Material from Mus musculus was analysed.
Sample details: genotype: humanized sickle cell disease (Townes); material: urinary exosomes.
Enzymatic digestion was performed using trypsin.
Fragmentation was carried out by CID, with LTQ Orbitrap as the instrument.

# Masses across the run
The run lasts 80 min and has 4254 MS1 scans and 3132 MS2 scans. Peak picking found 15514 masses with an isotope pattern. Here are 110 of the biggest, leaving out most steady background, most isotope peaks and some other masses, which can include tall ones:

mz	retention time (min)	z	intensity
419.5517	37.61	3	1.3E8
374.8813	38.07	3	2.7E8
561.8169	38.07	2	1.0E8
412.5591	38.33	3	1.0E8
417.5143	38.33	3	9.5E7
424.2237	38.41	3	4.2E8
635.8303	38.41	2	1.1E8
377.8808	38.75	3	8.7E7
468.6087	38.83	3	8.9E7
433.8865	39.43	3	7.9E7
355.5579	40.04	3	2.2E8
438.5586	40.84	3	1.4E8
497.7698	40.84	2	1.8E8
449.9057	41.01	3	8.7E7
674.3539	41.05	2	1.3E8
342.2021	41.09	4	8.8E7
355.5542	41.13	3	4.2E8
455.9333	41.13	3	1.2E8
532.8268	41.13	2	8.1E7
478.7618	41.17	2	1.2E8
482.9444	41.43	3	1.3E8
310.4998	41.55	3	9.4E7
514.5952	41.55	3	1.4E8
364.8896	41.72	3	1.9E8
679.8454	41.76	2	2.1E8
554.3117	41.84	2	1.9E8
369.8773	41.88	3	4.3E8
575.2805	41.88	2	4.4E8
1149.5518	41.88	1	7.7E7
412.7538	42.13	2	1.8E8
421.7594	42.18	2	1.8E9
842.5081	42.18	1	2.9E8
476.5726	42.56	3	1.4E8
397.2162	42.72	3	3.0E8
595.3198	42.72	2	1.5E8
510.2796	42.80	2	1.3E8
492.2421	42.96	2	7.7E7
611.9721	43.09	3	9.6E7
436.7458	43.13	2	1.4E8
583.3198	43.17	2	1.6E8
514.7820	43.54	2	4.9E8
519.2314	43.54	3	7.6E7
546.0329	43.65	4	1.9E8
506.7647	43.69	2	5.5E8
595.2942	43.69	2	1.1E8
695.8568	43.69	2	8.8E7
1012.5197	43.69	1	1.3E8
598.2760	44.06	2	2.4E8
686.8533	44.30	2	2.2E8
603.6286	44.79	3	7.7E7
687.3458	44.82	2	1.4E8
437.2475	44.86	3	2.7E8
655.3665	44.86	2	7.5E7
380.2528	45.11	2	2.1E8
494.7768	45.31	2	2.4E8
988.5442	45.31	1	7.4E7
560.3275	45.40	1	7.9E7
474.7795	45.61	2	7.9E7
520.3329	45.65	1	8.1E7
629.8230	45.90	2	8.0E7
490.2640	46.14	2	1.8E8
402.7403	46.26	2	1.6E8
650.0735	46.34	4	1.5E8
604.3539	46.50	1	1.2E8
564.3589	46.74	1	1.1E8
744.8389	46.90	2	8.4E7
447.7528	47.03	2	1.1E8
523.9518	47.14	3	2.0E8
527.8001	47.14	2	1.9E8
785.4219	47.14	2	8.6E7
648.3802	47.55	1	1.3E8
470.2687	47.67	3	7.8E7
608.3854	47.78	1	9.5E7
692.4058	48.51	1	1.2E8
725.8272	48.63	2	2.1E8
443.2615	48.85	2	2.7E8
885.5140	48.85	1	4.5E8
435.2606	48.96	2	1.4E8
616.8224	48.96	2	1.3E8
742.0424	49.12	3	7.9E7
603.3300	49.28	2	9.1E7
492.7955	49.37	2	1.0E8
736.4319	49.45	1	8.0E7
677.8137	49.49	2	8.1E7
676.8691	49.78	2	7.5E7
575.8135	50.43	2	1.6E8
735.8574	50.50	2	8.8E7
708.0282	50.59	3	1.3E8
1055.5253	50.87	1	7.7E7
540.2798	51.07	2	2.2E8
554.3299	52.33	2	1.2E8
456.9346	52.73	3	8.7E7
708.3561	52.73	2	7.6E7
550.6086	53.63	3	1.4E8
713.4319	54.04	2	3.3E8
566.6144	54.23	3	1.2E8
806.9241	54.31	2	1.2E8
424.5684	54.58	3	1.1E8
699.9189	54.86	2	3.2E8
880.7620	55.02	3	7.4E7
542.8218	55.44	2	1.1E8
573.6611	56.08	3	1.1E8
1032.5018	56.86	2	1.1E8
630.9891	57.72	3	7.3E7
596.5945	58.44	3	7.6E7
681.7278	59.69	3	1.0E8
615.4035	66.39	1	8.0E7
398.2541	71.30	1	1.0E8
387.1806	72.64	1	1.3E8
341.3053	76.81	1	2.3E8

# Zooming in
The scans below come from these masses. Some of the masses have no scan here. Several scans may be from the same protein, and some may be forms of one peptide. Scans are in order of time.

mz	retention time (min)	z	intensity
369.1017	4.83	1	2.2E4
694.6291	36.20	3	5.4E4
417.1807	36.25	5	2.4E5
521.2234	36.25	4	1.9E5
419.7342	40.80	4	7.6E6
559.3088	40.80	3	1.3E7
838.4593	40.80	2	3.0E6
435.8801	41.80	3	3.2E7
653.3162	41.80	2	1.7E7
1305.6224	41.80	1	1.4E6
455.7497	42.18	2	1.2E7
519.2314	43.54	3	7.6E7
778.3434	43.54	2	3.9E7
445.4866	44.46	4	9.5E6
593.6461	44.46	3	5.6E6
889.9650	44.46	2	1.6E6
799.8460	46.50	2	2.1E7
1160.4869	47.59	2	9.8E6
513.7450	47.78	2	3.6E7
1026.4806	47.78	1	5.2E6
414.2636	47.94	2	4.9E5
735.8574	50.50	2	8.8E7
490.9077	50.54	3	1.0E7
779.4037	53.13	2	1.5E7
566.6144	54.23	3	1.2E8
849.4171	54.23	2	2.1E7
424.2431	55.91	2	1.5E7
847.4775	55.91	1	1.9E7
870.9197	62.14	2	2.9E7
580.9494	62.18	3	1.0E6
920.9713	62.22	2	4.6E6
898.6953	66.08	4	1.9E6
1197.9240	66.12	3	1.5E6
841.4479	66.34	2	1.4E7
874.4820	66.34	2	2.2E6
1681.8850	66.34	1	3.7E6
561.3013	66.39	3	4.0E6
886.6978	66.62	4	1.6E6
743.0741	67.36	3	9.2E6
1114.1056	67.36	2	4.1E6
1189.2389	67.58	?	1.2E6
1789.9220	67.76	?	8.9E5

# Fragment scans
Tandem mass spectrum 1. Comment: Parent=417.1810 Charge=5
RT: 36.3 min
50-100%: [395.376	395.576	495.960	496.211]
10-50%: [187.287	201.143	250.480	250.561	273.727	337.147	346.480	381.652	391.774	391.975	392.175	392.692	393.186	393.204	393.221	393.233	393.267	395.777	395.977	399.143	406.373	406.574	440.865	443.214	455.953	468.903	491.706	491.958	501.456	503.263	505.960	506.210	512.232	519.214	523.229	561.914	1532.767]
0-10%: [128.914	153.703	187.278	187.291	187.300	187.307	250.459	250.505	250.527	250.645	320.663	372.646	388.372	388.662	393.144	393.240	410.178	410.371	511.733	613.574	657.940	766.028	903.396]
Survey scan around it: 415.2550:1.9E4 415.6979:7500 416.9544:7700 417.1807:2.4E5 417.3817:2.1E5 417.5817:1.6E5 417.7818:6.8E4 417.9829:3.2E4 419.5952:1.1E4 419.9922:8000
Assigned peaks:
503.263 y4
320.663 y5^2 +H
392.692 y7^2 +SG
443.214 y8^2 +T
523.229 y9^2 +C[+57.0215]
440.865 y11^3 +FQ
561.914 y14^3 +PEH
399.143 b3 +TC[+57.0215]H
381.652 b6^2 +PEH
519.214 b8^2 +FQ
346.480 b8^3
613.574 b15^3
372.646 b6-H2O^2
Ranked matches:
  TC[+57.0215]HPEHFQC[+57.0215]TSGHC[+57.0215]VPK - 99%
Protein: Low-density lipoprotein receptor-related protein 2 (Lrp2, A2ARV4)

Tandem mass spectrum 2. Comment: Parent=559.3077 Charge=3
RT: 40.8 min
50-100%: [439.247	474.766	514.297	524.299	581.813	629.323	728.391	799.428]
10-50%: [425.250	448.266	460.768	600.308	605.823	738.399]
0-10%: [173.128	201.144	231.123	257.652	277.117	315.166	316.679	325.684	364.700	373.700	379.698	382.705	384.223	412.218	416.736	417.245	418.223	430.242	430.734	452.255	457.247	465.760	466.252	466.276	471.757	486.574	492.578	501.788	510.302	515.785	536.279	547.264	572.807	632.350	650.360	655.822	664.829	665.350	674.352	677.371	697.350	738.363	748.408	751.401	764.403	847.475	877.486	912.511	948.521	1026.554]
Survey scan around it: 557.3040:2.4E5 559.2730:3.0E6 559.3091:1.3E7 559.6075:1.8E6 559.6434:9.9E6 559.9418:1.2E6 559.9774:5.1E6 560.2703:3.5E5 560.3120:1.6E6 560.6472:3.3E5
Assigned peaks:
417.245 y3 +IER
514.297 y4 +P
257.652 y4^2
629.323 y5 +D
315.166 y5^2
728.391 y6 +V
364.700 y6^2
799.428 y7 +A
912.511 y8 +I
1026.554 y9 +N
605.823 y11^2 +PS
674.352 y12^2 +H
738.399 y13^2 +K
466.276 b4
650.360 b6 +PS
325.684 b6^2
764.403 b7 +N
382.705 b7^2
877.486 b8 +I
439.247 b8^2
948.521 b9 +A
474.766 b9^2
524.299 b10^2 +V
581.813 b11^2 +D
751.401 b14^2 +PIE
665.350 y12-H2O^2
448.266 b4-H2O
632.350 b6-H2O
316.679 b6-H2O^2
373.700 b7-H2O^2
430.242 b8-H2O^2
430.734 b8-NH3^2
465.760 b9-H2O^2
466.252 b9-NH3^2
515.785 b10-NH3^2
572.807 b11-H2O^2
173.128 a2
412.218 int PSNI
Ranked matches:
  SLKHPSNIAVDPIER - 99%
Protein: Pro-epidermal growth factor (Egf, P01132)

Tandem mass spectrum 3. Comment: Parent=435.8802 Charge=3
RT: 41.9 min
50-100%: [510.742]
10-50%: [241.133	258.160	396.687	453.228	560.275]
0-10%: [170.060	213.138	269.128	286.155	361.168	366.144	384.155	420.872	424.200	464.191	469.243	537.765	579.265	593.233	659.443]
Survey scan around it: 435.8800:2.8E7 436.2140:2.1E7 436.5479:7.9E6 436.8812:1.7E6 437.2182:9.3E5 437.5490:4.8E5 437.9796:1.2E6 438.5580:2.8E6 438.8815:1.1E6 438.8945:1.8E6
Assigned peaks:
464.191 y3 +C[+57.0215]ER
593.233 y4 +E
361.168 y5^2 +K
396.687 y6^2 +A
453.228 y7^2 +I
510.742 y8^2 +D
560.275 y9^2 +V
286.155 b2 +WV
258.160 a2
Ranked matches:
  WVDIAKEC[+57.0215]ER - 99%
Protein: Pancreatic alpha-amylase 2a5 (Amy2a5, P00688) (or a close relative)

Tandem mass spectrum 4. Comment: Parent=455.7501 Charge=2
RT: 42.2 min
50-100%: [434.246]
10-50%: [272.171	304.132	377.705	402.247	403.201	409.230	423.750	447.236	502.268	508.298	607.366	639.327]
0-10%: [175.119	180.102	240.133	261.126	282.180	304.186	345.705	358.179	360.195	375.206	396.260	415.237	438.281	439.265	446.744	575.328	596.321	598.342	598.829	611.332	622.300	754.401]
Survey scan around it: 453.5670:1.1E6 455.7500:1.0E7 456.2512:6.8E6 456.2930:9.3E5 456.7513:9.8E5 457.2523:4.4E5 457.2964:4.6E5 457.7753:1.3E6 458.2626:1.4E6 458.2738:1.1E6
Assigned peaks:
175.119 y1 +R
272.171 y2 +P
409.230 y3 +H
508.298 y4 +V
607.366 y5 +V
304.186 y5^2
754.401 y6 +M[+15.9949]
377.705 y6^2
304.132 b2 +[+43.0058]-LM[+15.9949]
403.201 b3 +V
502.268 b4 +V
639.327 b5 +H
345.705 y6-CH4SO^2
240.133 b2-CH4SO
575.328 b5-CH4SO
375.206 a3
611.332 a5
423.750 precursor-CH4SO^2
446.744 precursor-H2O^2
447.236 precursor-NH3^2
Ranked matches:
  [+43.0058]-LM[+15.9949]VVHPR - 90%
Protein: Pro-epidermal growth factor (Egf, P01132)

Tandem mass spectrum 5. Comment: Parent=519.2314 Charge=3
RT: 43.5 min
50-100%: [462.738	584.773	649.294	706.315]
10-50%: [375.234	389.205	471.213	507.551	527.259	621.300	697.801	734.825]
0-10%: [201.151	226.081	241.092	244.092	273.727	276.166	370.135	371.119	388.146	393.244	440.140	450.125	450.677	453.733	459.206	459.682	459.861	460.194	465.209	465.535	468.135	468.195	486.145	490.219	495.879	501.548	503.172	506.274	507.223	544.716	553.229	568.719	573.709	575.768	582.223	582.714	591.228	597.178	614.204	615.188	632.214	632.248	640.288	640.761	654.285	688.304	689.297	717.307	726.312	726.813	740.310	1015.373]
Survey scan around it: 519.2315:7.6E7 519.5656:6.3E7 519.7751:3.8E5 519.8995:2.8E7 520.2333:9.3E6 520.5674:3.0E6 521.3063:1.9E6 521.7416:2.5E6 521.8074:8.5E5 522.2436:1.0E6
Assigned peaks:
276.166 y2 +TR
375.234 y3 +V
506.274 y4 +M
621.300 y5 +D
389.205 y6^2 +R
462.738 y7^2 +F
527.259 y8^2 +E
584.773 y9^2 +D
649.294 y10^2 +E
706.315 y11^2 +N
471.213 y11^3
734.825 y12^2 +G
490.219 y12^3
388.146 b4
503.172 b5 +D
632.214 b6 +E
468.195 b8^2 +FR
591.228 b10^2 +DM
640.761 b11^2 +V
453.733 y7-H2O^2
575.768 y9-H2O^2
640.288 y10-H2O^2
697.801 y11-NH3^2
726.312 y12-NH3^2
241.092 b3-H2O
370.135 b4-H2O
371.119 b4-NH3
486.145 b5-NH3
614.204 b6-H2O
615.188 b6-NH3
459.682 b8-NH3^2
582.223 b10-H2O^2
582.714 b10-NH3^2
632.248 b11-NH3^2
226.081 int NE-H2O
244.092 int NE
726.813 y12-NH3^2 M+1
Ranked matches:
  SGNEDEFRDMVTR - 99%
Protein: Pancreatic alpha-amylase 2a5 (Amy2a5, P00688)

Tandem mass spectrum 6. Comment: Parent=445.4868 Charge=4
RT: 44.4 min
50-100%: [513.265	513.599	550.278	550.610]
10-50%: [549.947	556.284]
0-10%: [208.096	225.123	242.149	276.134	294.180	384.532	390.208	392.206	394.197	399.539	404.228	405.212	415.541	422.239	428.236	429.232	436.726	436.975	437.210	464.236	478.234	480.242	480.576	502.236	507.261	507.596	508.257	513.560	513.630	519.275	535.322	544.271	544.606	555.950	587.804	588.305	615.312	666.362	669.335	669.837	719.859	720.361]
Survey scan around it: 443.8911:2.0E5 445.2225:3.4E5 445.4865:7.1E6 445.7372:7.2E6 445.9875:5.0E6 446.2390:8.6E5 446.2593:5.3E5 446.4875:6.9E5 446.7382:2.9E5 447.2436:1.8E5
Assigned peaks:
294.180 y2 +FK
422.239 y3 +Q
535.322 y4 +L
666.362 y5 +M
519.275 y8^2 +KNE
587.804 y9^2 +H
392.206 y9^3
669.335 y10^2 +Y
719.859 y11^2 +T
480.242 y11^3
513.265 y12^3 +V
555.950 y13^3 +Q
242.149 b2 +LQ
415.541 b10^3
404.228 y3-H2O
405.212 y3-NH3
225.123 b2-NH3
588.305 b5-NH3
480.576 y11^3 M+1
513.599 y12^3 M+1
556.284 y13^3 M+1
669.837 y10^2 M+1
720.361 y11^2 M+1
Ranked matches:
  LQVTYHKNEMLQFK - 99%
Protein: Sucrase-isomaltase, intestinal (Mgam, A0A571BF69)

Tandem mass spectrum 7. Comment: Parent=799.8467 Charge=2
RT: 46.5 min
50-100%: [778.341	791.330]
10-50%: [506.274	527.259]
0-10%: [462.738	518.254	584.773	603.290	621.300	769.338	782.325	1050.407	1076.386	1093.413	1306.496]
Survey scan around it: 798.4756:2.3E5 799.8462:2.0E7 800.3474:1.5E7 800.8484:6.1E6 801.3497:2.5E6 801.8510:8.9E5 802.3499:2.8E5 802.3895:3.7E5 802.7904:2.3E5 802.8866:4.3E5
Assigned peaks:
506.274 y4
621.300 y5 +D
462.738 y7^2 +FR
527.259 y8^2 +E
584.773 y9^2 +D
1093.413 b9
603.290 y5-H2O
518.254 y8-H2O^2
1076.386 b9-NH3
1306.496 b11-NH3
791.330 precursor-NH3^2
Ranked matches:
  [+43.0058]-SGNEDEFRDMVTR - 40%
  other - 60%
Protein: Pancreatic alpha-amylase 2a5 (Amy2a5, P00688), if the peptide is right

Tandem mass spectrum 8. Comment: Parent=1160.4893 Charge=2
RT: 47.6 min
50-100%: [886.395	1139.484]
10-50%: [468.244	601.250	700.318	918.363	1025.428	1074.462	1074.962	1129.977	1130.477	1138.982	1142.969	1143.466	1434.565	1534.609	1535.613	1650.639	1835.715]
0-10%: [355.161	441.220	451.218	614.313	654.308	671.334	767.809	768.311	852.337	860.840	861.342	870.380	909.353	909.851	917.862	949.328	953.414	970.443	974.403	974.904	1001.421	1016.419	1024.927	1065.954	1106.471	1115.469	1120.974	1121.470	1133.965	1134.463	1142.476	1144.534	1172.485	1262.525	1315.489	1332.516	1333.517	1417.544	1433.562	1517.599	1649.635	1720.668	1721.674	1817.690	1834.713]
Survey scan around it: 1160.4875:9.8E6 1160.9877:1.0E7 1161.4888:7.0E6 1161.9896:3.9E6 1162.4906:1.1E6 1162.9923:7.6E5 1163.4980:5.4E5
Assigned peaks:
441.220 y3 +EHR
601.250 y4 +C[+57.0215]
700.318 y5 +V
886.395 y6 +W
1001.421 y7 +D
1115.469 y8 +N
1172.485 y9 +G
1332.516 y10 +C[+57.0215]
1433.562 y11 +T
1534.609 y12 +T
767.809 y12^2
1649.635 y13 +D
1720.668 y14 +A
860.840 y14^2
1834.713 y15 +N
917.862 y15^2
974.403 y16^2 +I
1024.927 y17^2 +T
1074.462 y18^2 +V
671.334 b6
1434.565 b13
1315.489 y10-NH3
1817.690 y15-NH3
909.353 y15-NH3^2
1016.419 y17-NH3^2
1065.954 y18-NH3^2
355.161 b3-H2O
468.244 b4-H2O
654.308 b6-NH3
870.380 b8-NH3
970.443 b9-H2O
1130.477 b10-H2O
1417.544 b13-NH3
768.311 y12^2 M+1
861.342 y14^2 M+1
909.851 y15-NH3^2 M+1
918.363 y15^2 M+1
1025.428 y17^2 M+1
1074.962 y18^2 M+1
1333.517 y10 M+1
1535.613 y12 M+1
1650.639 y13 M+1
1721.674 y14 M+1
1835.715 y15 M+1
Ranked matches:
  [+43.0058]-EVTINADTTC[+57.0215]GNDWVC[+57.0215]EHR - 75%
  other - 25%
Protein: Pancreatic alpha-amylase 2a5 (Amy2a5, P00688), if the peptide is right

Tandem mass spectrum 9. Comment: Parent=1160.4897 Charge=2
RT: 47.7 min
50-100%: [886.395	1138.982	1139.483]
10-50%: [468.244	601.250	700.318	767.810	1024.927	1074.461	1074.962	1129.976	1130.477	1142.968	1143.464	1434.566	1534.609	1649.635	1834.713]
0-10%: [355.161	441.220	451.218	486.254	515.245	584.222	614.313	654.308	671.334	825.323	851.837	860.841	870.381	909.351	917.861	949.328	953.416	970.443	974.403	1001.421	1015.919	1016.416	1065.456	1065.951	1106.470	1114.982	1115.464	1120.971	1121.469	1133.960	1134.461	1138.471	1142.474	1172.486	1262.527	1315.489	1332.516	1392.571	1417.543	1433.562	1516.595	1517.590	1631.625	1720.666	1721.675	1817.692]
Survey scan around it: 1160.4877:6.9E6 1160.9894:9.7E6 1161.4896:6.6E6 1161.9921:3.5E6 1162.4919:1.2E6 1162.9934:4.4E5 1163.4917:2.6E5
Assigned peaks:
441.220 y3 +EHR
601.250 y4 +C[+57.0215]
700.318 y5 +V
886.395 y6 +W
1001.421 y7 +D
1115.464 y8 +N
1172.486 y9 +G
1332.516 y10 +C[+57.0215]
1433.562 y11 +T
1534.609 y12 +T
767.810 y12^2
1649.635 y13 +D
825.323 y13^2
1720.666 y14 +A
860.841 y14^2
1834.713 y15 +N
917.861 y15^2
974.403 y16^2 +I
1024.927 y17^2 +T
1074.461 y18^2 +V
486.254 b4
671.334 b6 +NA
1434.566 b13
584.222 y4-NH3
1315.489 y10-NH3
1516.595 y12-H2O
1517.590 y12-NH3
1631.625 y13-H2O
851.837 y14-H2O^2
1817.692 y15-NH3
909.351 y15-NH3^2
1015.919 y17-H2O^2
1016.416 y17-NH3^2
1065.456 y18-H2O^2
1065.951 y18-NH3^2
355.161 b3-H2O
468.244 b4-H2O
654.308 b6-NH3
870.381 b8-NH3
970.443 b9-H2O
1130.477 b10-H2O
1417.543 b13-NH3
1074.962 y18^2 M+1
1721.675 y14 M+1
Ranked matches:
  [+43.0058]-EVTINADTTC[+57.0215]GNDWVC[+57.0215]EHR - 75%
  other - 25%
Protein: Pancreatic alpha-amylase 2a5 (Amy2a5, P00688), if the peptide is right

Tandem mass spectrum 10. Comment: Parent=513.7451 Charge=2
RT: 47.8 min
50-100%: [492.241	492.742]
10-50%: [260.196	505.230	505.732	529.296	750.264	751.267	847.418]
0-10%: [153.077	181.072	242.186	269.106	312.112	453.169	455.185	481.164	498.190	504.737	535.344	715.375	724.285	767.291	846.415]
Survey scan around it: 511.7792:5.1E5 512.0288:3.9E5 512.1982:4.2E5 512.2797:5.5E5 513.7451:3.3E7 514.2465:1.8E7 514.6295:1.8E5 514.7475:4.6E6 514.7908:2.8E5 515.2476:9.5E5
Assigned peaks:
260.196 y2 +IK
529.296 y5 +PGD
715.375 y6 +W
846.415 y7 +M
181.072 b1 +[+43.0058]-H
312.112 b2 +M
498.190 b3 +W
767.291 b6 +PGD
242.186 y2-H2O
153.077 a1
504.737 precursor-H2O^2
505.230 precursor-NH3^2
505.732 precursor-NH3^2 M+1
847.418 y7 M+1
Ranked matches:
  [+43.0058]-HMWPGDIK - 90%
Protein: Pancreatic alpha-amylase 2a5 (Amy2a5, P00688) (or a close relative)

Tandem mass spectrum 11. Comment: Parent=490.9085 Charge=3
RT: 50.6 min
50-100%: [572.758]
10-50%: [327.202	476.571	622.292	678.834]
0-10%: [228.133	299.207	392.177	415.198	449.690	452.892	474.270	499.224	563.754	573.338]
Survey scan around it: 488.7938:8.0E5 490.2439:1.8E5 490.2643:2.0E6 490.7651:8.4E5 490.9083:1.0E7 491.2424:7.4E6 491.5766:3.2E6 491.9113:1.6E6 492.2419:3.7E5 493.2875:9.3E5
Assigned peaks:
392.177 y6^2
449.690 y7^2 +D
499.224 y8^2 +V
572.758 y9^2 +F
622.292 y10^2 +V
415.198 y10^3
678.834 y11^2 +L
452.892 y11^3
228.133 b2 +[+43.0058]-AL
327.202 b3 +V
474.270 b4 +F
573.338 b5 +V
563.754 y9-H2O^2
299.207 a3
Ranked matches:
  [+43.0058]-ALVFVDNHDNQR - 85%
  other - 15%
Protein: Pancreatic alpha-amylase 2a5 (Amy2a5, P00688) (or a close relative)

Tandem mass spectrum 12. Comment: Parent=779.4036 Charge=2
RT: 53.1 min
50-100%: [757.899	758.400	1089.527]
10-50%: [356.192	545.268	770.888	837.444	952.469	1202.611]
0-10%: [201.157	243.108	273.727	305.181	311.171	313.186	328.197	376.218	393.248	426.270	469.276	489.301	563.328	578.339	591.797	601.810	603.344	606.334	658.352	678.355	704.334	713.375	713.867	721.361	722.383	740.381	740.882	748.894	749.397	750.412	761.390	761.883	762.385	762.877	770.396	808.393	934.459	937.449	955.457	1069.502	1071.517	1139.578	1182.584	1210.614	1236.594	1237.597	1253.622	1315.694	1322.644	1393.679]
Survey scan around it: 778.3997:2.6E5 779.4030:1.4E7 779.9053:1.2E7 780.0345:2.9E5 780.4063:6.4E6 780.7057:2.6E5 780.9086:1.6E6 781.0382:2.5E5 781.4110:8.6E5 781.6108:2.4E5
Assigned peaks:
305.181 y3 +SAK
376.218 y4 +A
489.301 y5 +L
603.344 y6 +N
750.412 y7 +F
837.444 y8 +S
952.469 y9 +D
1089.527 y10 +H
545.268 y10^2
1202.611 y11 +I
601.810 y11^2
1315.694 y12 +I
658.352 y12^2
722.383 y13^2 +Q
243.108 b2 +[+43.0058]-AQ
356.192 b3 +I
469.276 b4 +I
606.334 b5 +H
721.361 b6 +D
808.393 b7 +S
955.457 b8 +F
1069.502 b9 +N
1182.584 b10 +L
591.797 b10^2
1253.622 b11 +A
934.459 y9-H2O
1071.517 y10-H2O
713.375 y13-H2O^2
713.867 y13-NH3^2
704.334 b6-NH3
937.449 b8-H2O
1236.594 b11-NH3
1322.644 b12-H2O
1393.679 b13-H2O
328.197 a3
578.339 a5
770.396 precursor-H2O^2
770.888 precursor-NH3^2
1237.597 b11-NH3 M+1
Ranked matches:
  [+43.0058]-AQIIHDSFNLASAK - 85%
  other - 15%
Protein: Aminopeptidase N (Anpep, P97449)

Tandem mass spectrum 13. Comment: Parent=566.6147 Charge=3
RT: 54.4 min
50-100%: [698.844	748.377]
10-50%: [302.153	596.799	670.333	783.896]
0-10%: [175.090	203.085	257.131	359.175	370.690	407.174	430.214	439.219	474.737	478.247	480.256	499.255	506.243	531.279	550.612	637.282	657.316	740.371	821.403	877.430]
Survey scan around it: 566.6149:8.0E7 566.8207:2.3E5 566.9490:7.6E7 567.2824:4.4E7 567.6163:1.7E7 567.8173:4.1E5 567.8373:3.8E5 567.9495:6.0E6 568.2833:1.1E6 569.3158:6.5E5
Assigned peaks:
480.256 y4
740.371 y6 +PY
370.690 y6^2
877.430 y7 +H
439.219 y7^2
474.737 y8^2 +A
531.279 y9^2 +L
596.799 y10^2 +M
670.333 y11^2 +F
698.844 y12^2 +G
748.377 y13^2 +V
499.255 y13^3
783.896 y14^2 +A
203.085 b2 +MA
302.153 b3 +V
359.175 b4 +G
506.243 b5 +F
637.282 b6 +M
821.403 b8 +LA
430.214 y7-H2O^2
175.090 a2
478.247 a5
Ranked matches:
  MAVGFMLAHPYGFTR - 99%
Protein: Pancreatic alpha-amylase 2a5 (Amy2a5, P00688) (or a close relative)

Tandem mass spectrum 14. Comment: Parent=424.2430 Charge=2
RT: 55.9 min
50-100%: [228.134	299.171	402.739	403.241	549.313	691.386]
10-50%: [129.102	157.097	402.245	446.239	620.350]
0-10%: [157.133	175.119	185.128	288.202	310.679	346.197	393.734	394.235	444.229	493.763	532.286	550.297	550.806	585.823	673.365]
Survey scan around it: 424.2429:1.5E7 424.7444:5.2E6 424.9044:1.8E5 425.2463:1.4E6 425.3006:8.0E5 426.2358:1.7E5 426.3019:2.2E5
Assigned peaks:
175.119 y1 +R
288.202 y2 +I
402.245 y3 +N
549.313 y4 +F
620.350 y5 +A
310.679 y5^2
691.386 y6 +A
346.197 y6^2
157.097 b1 +[+43.0058]-I
228.134 b2 +A
299.171 b3 +A
446.239 b4 +F
673.365 b6 +NI
532.286 y4-NH3
129.102 a1
Ranked matches:
  [+43.0058]-IAAFNIR - 90%
Protein: Deoxyribonuclease-1 (Dnase1, P49183)

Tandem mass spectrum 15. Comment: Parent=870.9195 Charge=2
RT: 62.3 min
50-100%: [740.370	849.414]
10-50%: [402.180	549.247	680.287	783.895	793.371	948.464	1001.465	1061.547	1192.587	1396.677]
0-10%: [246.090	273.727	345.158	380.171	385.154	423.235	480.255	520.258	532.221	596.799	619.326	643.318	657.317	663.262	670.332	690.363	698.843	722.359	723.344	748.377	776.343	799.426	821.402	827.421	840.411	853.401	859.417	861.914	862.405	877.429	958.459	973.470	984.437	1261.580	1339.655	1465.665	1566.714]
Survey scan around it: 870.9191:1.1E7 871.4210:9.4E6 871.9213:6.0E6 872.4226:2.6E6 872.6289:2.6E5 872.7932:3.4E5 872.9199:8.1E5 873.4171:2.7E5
Against scan 13, this peptide measures about 43.00 Da heavier. Recurring here: that scan's y4, y6, y7, y10^2, y11^2, y12^2, y13^2 and y14^2. Shifted by that mass: that scan's b2 to 246.090, b3 to 345.158, b4 to 402.180, b5 to 549.247, b6 to 680.287.
Assigned peaks:
423.235 y3 +FTR
480.255 y4 +G
643.318 y5 +Y
740.370 y6 +P
877.429 y7 +H
948.464 y8 +A
1061.547 y9 +L
1192.587 y10 +M
596.799 y10^2
1339.655 y11 +F
670.332 y11^2
1396.677 y12 +G
698.843 y12^2
748.377 y13^2 +V
783.895 y14^2 +A
246.090 b2 +[+43.0058]-MA
345.158 b3 +V
402.180 b4 +G
549.247 b5 +F
680.287 b6 +M
793.371 b7 +L
1001.465 b9 +AH
1261.580 b11 +PY
1465.665 b13 +GF
1566.714 b14 +T
722.359 y6-H2O
723.344 y6-NH3
859.417 y7-H2O
973.470 a9
861.914 precursor-H2O^2
862.405 precursor-NH3^2
Ranked matches:
  [+43.0058]-MAVGFMLAHPYGFTR - 85%
  other - 15%
Protein: Pancreatic alpha-amylase 2a5 (Amy2a5, P00688) (or a close relative)

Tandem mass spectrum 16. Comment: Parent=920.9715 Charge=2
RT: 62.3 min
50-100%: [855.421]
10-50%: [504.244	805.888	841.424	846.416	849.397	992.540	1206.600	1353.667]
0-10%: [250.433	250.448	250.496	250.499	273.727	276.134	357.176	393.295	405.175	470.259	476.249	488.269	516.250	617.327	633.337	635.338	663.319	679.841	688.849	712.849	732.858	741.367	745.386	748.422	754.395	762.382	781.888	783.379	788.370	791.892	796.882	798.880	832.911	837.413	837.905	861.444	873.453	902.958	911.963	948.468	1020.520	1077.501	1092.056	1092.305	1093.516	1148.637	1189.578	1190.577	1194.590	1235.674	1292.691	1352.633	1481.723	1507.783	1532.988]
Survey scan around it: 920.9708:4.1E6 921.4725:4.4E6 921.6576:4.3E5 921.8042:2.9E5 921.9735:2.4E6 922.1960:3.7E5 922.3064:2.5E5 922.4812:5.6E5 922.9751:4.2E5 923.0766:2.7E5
Assigned peaks:
488.269 y4
635.338 y5 +F
748.422 y6 +I
992.540 y8 +PF
1148.637 y9 +R
1235.674 y10 +S
1292.691 y11 +G
1507.783 y13 +SQ
754.395 y13^2
849.397 b7
1093.516 b9 +PF
1206.600 b10 +I
1353.667 b11 +F
1481.723 b12 +Q
741.367 b12^2
805.888 b13^2 +E
855.421 b14^2 +V
470.259 y4-H2O
617.327 y5-H2O
745.386 y13-H2O^2
1189.578 b10-NH3
732.858 b12-NH3^2
796.882 b13-H2O^2
846.416 b14-H2O^2
911.963 precursor-H2O^2
276.134 int FQ
357.176 int QEV
405.175 int FQE
504.244 int FQEV
633.337 int PFIFQ
762.382 int PFIFQE
1190.577 b10-NH3 M+1
Ranked matches:
  WFSQGSRPFIFQEVI - 99%
Protein: Pancreatic alpha-amylase 2a5 (Amy2a5, P00688) (or a close relative)

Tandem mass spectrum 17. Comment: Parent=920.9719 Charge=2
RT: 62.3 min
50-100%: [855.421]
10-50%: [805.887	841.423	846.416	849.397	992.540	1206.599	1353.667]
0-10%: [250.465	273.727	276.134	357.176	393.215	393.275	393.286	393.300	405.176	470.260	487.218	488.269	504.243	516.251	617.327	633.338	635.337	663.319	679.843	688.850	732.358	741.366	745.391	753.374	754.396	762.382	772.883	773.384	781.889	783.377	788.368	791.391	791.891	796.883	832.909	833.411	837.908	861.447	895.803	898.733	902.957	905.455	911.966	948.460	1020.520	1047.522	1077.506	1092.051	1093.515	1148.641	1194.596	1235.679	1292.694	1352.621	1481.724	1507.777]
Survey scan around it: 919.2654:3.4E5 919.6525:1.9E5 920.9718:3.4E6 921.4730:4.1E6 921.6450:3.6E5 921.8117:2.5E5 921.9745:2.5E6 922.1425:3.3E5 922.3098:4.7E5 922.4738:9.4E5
The same precursor as scan 16 and at about the same time. Shared peaks include scan 16's y4, y5, y8, y9, y10, y11, y13 and y13^2.
Assigned peaks:
488.269 y4
635.337 y5 +F
992.540 y8 +PFI
1148.641 y9 +R
1235.679 y10 +S
1292.694 y11 +G
1507.777 y13 +SQ
754.396 y13^2
849.397 b7
1093.515 b9 +PF
1206.599 b10 +I
1353.667 b11 +F
1481.724 b12 +Q
741.366 b12^2
805.887 b13^2 +E
855.421 b14^2 +V
470.260 y4-H2O
617.327 y5-H2O
745.391 y13-H2O^2
732.358 b12-H2O^2
796.883 b13-H2O^2
846.416 b14-H2O^2
911.966 precursor-H2O^2
276.134 int FQ
357.176 int QEV
405.176 int FQE
504.243 int FQEV
633.338 int PFIFQ
762.382 int PFIFQE
Ranked matches:
  WFSQGSRPFIFQEVI - 99%
Protein: Pancreatic alpha-amylase 2a5 (Amy2a5, P00688) (or a close relative)

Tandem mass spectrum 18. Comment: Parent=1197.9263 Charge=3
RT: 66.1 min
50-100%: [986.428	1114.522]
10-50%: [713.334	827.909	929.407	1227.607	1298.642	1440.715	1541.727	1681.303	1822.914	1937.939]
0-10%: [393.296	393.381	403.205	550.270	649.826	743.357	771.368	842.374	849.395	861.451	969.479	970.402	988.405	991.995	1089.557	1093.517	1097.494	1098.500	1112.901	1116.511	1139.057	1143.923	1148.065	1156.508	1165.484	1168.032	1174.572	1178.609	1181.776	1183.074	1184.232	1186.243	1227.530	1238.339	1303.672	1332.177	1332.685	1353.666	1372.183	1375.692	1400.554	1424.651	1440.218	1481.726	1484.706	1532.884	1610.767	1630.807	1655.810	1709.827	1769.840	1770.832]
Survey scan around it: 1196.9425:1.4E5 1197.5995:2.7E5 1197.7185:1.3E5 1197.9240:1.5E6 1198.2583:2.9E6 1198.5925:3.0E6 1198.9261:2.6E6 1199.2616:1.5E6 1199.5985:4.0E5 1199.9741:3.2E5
Against scan 17, the neutral mass is about 1750.83 Da heavier. Recurring here: scan 17's b7, b9, b11 and b12.
Assigned peaks:
403.205 y4
550.270 y5 +F
713.334 y6 +Y
842.374 y7 +E
929.407 y8 +S
986.428 y9 +G
1114.522 y10 +K
1227.607 y11 +I
1298.642 y12 +A
649.826 y12^2
1484.706 y14 +GE
1541.727 y15 +G
771.368 y15^2
827.909 y16^2 +L
1769.840 y17 +D
1372.183 y25^2
849.395 b7
1093.517 b9 +PF
1353.666 b11 +IF
1481.726 b12 +Q
1610.767 b13 +E
1709.827 b14 +V
1822.914 b15 +I
1937.939 b16 +D
969.479 b16^2
1183.074 b21^2
1303.672 b23^2 +IK
1332.177 b24^2 +G
1375.692 b25^2 +S
1440.218 b26^2 +E
1097.494 y10-NH3
1139.057 b20-NH3^2
1174.572 b21-NH3^2
1098.500 y10-NH3 M+1
1332.685 b24^2 M+1
1440.715 b26^2 M+1
1770.832 y17 M+1
Ranked matches:
  WFSQGSRPFIFQEVIDLGGEAIKGSEYFGNGR - 99%
Protein: Pancreatic alpha-amylase 2a5 (Amy2a5, P00688)

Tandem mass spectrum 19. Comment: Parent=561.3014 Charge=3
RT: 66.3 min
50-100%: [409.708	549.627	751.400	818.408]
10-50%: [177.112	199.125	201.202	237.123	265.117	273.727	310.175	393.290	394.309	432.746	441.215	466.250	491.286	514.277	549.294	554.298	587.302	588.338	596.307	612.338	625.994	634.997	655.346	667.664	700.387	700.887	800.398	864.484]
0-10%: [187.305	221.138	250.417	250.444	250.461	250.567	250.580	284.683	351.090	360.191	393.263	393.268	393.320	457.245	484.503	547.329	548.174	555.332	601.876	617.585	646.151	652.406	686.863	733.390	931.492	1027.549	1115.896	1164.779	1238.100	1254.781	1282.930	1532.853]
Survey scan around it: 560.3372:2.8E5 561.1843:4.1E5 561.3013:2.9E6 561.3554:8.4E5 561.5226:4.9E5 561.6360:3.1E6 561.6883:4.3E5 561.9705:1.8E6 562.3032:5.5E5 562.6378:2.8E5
Assigned peaks:
310.175 y2 +YK
441.215 y3 +M
554.298 y4 +L
655.346 y5 +T
818.408 y6 +Y
409.708 y6^2
931.492 y7 +L
466.250 y7^2
596.307 y9^2 +PY
265.117 b2 +YT
491.286 b4 +LL
588.338 b5 +P
751.400 b6 +Y
864.484 b7 +L
1027.549 b8 +Y
800.398 y6-H2O
457.245 y7-H2O^2
587.302 y9-H2O^2
700.387 y11-H2O^2
360.191 b3-H2O
733.390 b6-H2O
237.123 a2
700.887 y11-H2O^2 M+1
Ranked matches:
  YTLLPYLYTLMYK - 99%
Protein: Sucrase-isomaltase, intestinal (Mgam, A0A571BF69)

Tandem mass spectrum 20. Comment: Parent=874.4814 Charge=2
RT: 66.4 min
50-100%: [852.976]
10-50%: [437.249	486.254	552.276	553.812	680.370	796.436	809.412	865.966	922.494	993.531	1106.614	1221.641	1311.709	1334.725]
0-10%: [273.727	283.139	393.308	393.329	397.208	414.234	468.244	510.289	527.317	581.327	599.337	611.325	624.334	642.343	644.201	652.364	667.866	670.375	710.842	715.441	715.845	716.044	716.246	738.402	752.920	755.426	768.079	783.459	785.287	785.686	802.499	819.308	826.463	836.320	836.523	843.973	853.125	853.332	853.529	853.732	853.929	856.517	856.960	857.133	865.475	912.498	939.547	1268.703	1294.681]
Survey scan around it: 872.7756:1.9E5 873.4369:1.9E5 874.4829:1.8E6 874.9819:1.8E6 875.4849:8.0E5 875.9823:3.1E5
Assigned peaks:
437.249 y3 +YVR
552.276 y4 +D
680.370 y5 +K
809.412 y6 +E
922.494 y7 +L
993.531 y8 +A
1106.614 y9 +L
553.812 y9^2
1221.641 y10 +D
611.325 y10^2
1334.725 y11 +L
667.866 y11^2
752.920 y13^2 +GL
796.436 y14^2 +S
414.234 b4
527.317 b5 +L
642.343 b6 +D
755.426 b7 +L
826.463 b8 +A
939.547 b9 +L
1311.709 b12 +EKD
283.139 b3-H2O
624.334 b6-H2O
1294.681 b12-NH3
865.475 precursor-H2O^2
865.966 precursor-NH3^2
486.254 int LEKD
Ranked matches:
  [+43.0058]-LSGLLDLALEKDYVR - 70%
  other - 30%
Protein: Alpha-amylase 1 (Amy1, P00687), if the peptide is right

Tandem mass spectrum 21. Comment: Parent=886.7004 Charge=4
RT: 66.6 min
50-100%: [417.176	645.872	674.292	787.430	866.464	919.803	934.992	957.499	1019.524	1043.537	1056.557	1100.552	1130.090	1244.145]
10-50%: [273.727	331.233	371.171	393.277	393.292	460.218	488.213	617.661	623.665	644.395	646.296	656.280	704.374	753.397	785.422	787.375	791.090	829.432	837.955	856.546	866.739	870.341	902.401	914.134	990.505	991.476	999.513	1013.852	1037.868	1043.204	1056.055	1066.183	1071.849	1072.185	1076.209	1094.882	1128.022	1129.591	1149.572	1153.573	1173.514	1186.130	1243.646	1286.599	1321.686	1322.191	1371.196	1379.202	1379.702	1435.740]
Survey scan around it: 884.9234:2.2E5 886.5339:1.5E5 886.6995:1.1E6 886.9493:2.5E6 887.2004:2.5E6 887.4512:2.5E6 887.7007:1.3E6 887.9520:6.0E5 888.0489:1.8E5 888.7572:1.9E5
Assigned peaks:
991.476 y9
1043.537 b9
Ranked matches:
  MGIPLTWMLLVMMVTSWFTLAEASNSTEARR via the M+1 peak - 40%
  other - 60%
Protein: Uromodulin (Umod, Q91X17), if the peptide is right

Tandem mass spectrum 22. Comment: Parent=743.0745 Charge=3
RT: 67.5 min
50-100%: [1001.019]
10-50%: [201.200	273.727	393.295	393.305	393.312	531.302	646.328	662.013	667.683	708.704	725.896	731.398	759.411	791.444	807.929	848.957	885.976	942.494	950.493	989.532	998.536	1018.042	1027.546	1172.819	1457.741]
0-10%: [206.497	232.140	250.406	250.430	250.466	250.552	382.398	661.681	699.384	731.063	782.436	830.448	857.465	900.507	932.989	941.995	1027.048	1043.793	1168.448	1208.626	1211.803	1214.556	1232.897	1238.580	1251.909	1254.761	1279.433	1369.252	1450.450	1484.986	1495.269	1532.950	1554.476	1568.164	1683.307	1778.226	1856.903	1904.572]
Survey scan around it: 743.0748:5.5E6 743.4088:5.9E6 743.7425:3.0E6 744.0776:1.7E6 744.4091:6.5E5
Assigned peaks:
232.140 y2 +GR
531.302 y4 +WI
646.328 y5 +D
759.411 y6 +L
830.448 y7 +A
807.929 y15^2
699.384 b13^2
791.444 b15^2 +AL
848.957 b16^2 +D
941.995 b17^2 +W
998.536 b18^2 +I
1027.048 b19^2 +G
1027.546 y19-NH3^2
725.896 b14-H2O^2
782.436 b15-H2O^2
932.989 b17-H2O^2
989.532 b18-H2O^2
1018.042 b19-H2O^2
942.494 b17^2 M+1
Ranked matches:
  RLITEGVDTLEGLALDWIGR - 90%
Protein: Pro-epidermal growth factor (Egf, P01132)

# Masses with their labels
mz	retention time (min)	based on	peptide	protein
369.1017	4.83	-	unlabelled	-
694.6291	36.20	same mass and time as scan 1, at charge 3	TC[+57.0215]HPEHFQC[+57.0215]TSGHC[+57.0215]VPK	Lrp2
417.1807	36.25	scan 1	TC[+57.0215]HPEHFQC[+57.0215]TSGHC[+57.0215]VPK	Lrp2
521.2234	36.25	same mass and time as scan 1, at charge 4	TC[+57.0215]HPEHFQC[+57.0215]TSGHC[+57.0215]VPK	Lrp2
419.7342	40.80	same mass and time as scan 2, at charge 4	SLKHPSNIAVDPIER	Egf
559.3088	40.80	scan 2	SLKHPSNIAVDPIER	Egf
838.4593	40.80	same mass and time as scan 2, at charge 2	SLKHPSNIAVDPIER	Egf
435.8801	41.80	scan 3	WVDIAKEC[+57.0215]ER	Amy2a5 (or a close relative)
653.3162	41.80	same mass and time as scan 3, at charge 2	WVDIAKEC[+57.0215]ER	Amy2a5 (or a close relative)
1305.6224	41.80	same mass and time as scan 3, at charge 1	WVDIAKEC[+57.0215]ER	Amy2a5 (or a close relative)
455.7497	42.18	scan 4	[+43.0058]-LM[+15.9949]VVHPR	Egf
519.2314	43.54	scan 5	SGNEDEFRDMVTR	Amy2a5
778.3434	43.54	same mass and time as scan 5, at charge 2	SGNEDEFRDMVTR	Amy2a5
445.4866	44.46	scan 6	LQVTYHKNEMLQFK	Mgam
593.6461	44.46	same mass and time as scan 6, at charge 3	LQVTYHKNEMLQFK	Mgam
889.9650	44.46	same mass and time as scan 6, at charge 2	LQVTYHKNEMLQFK	Mgam
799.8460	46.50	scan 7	[+43.0058]-SGNEDEFRDMVTR (only a guess)	Amy2a5, if the peptide is right
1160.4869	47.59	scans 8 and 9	[+43.0058]-EVTINADTTC[+57.0215]GNDWVC[+57.0215]EHR (uncertain)	Amy2a5, if the peptide is right
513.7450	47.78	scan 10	[+43.0058]-HMWPGDIK	Amy2a5 (or a close relative)
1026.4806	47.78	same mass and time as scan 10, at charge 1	[+43.0058]-HMWPGDIK	Amy2a5 (or a close relative)
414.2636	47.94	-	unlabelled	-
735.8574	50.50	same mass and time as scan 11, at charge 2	[+43.0058]-ALVFVDNHDNQR	Amy2a5 (or a close relative)
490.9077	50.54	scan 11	[+43.0058]-ALVFVDNHDNQR	Amy2a5 (or a close relative)
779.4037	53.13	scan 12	[+43.0058]-AQIIHDSFNLASAK	Anpep
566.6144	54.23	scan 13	MAVGFMLAHPYGFTR	Amy2a5 (or a close relative)
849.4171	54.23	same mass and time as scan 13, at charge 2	MAVGFMLAHPYGFTR	Amy2a5 (or a close relative)
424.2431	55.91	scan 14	[+43.0058]-IAAFNIR	Dnase1
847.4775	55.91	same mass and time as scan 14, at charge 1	[+43.0058]-IAAFNIR	Dnase1
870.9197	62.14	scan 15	[+43.0058]-MAVGFMLAHPYGFTR	Amy2a5 (or a close relative)
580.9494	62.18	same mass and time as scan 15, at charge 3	[+43.0058]-MAVGFMLAHPYGFTR	Amy2a5 (or a close relative)
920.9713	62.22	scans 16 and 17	WFSQGSRPFIFQEVI	Amy2a5 (or a close relative)
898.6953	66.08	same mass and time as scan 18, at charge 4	WFSQGSRPFIFQEVIDLGGEAIKGSEYFGNGR	Amy2a5
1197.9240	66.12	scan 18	WFSQGSRPFIFQEVIDLGGEAIKGSEYFGNGR	Amy2a5
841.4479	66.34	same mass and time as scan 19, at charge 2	YTLLPYLYTLMYK	Mgam
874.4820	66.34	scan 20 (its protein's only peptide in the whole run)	[+43.0058]-LSGLLDLALEKDYVR (uncertain)	Amy1, if the peptide is right (rests on one peptide)
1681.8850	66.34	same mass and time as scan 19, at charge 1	YTLLPYLYTLMYK	Mgam
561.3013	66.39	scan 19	YTLLPYLYTLMYK	Mgam
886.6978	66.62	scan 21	MGIPLTWMLLVMMVTSWFTLAEASNSTEARR via the M+1 peak (only a guess)	Umod, if the peptide is right
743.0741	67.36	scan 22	RLITEGVDTLEGLALDWIGR	Egf
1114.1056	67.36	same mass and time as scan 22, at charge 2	RLITEGVDTLEGLALDWIGR	Egf
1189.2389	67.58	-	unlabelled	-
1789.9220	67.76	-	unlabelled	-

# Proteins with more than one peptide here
- Scans 2, 4 and 22: 3 peptides of Pro-epidermal growth factor (Egf, P01132). These scans cover residues 163-177, 301-307 and 554-573 of its 1217 residues.
- Scans 3, 5, 10, 11, 13, 15, 16, 17 and 18: 7 peptides of Pancreatic alpha-amylase 2a5 (Amy2a5, P00688). These scans cover residues 36-45, 88-100, 213-220, 233-264, 304-315 and 335-349 of its 508 residues. 5 of the peptides could also come from a close relative. Scans 7, 8 and 9 may belong here too.
- Scans 6 and 19: 2 peptides of Sucrase-isomaltase, intestinal (Mgam, A0A571BF69). These scans cover residues 1014-1027 and 1587-1599 of its 3616 residues.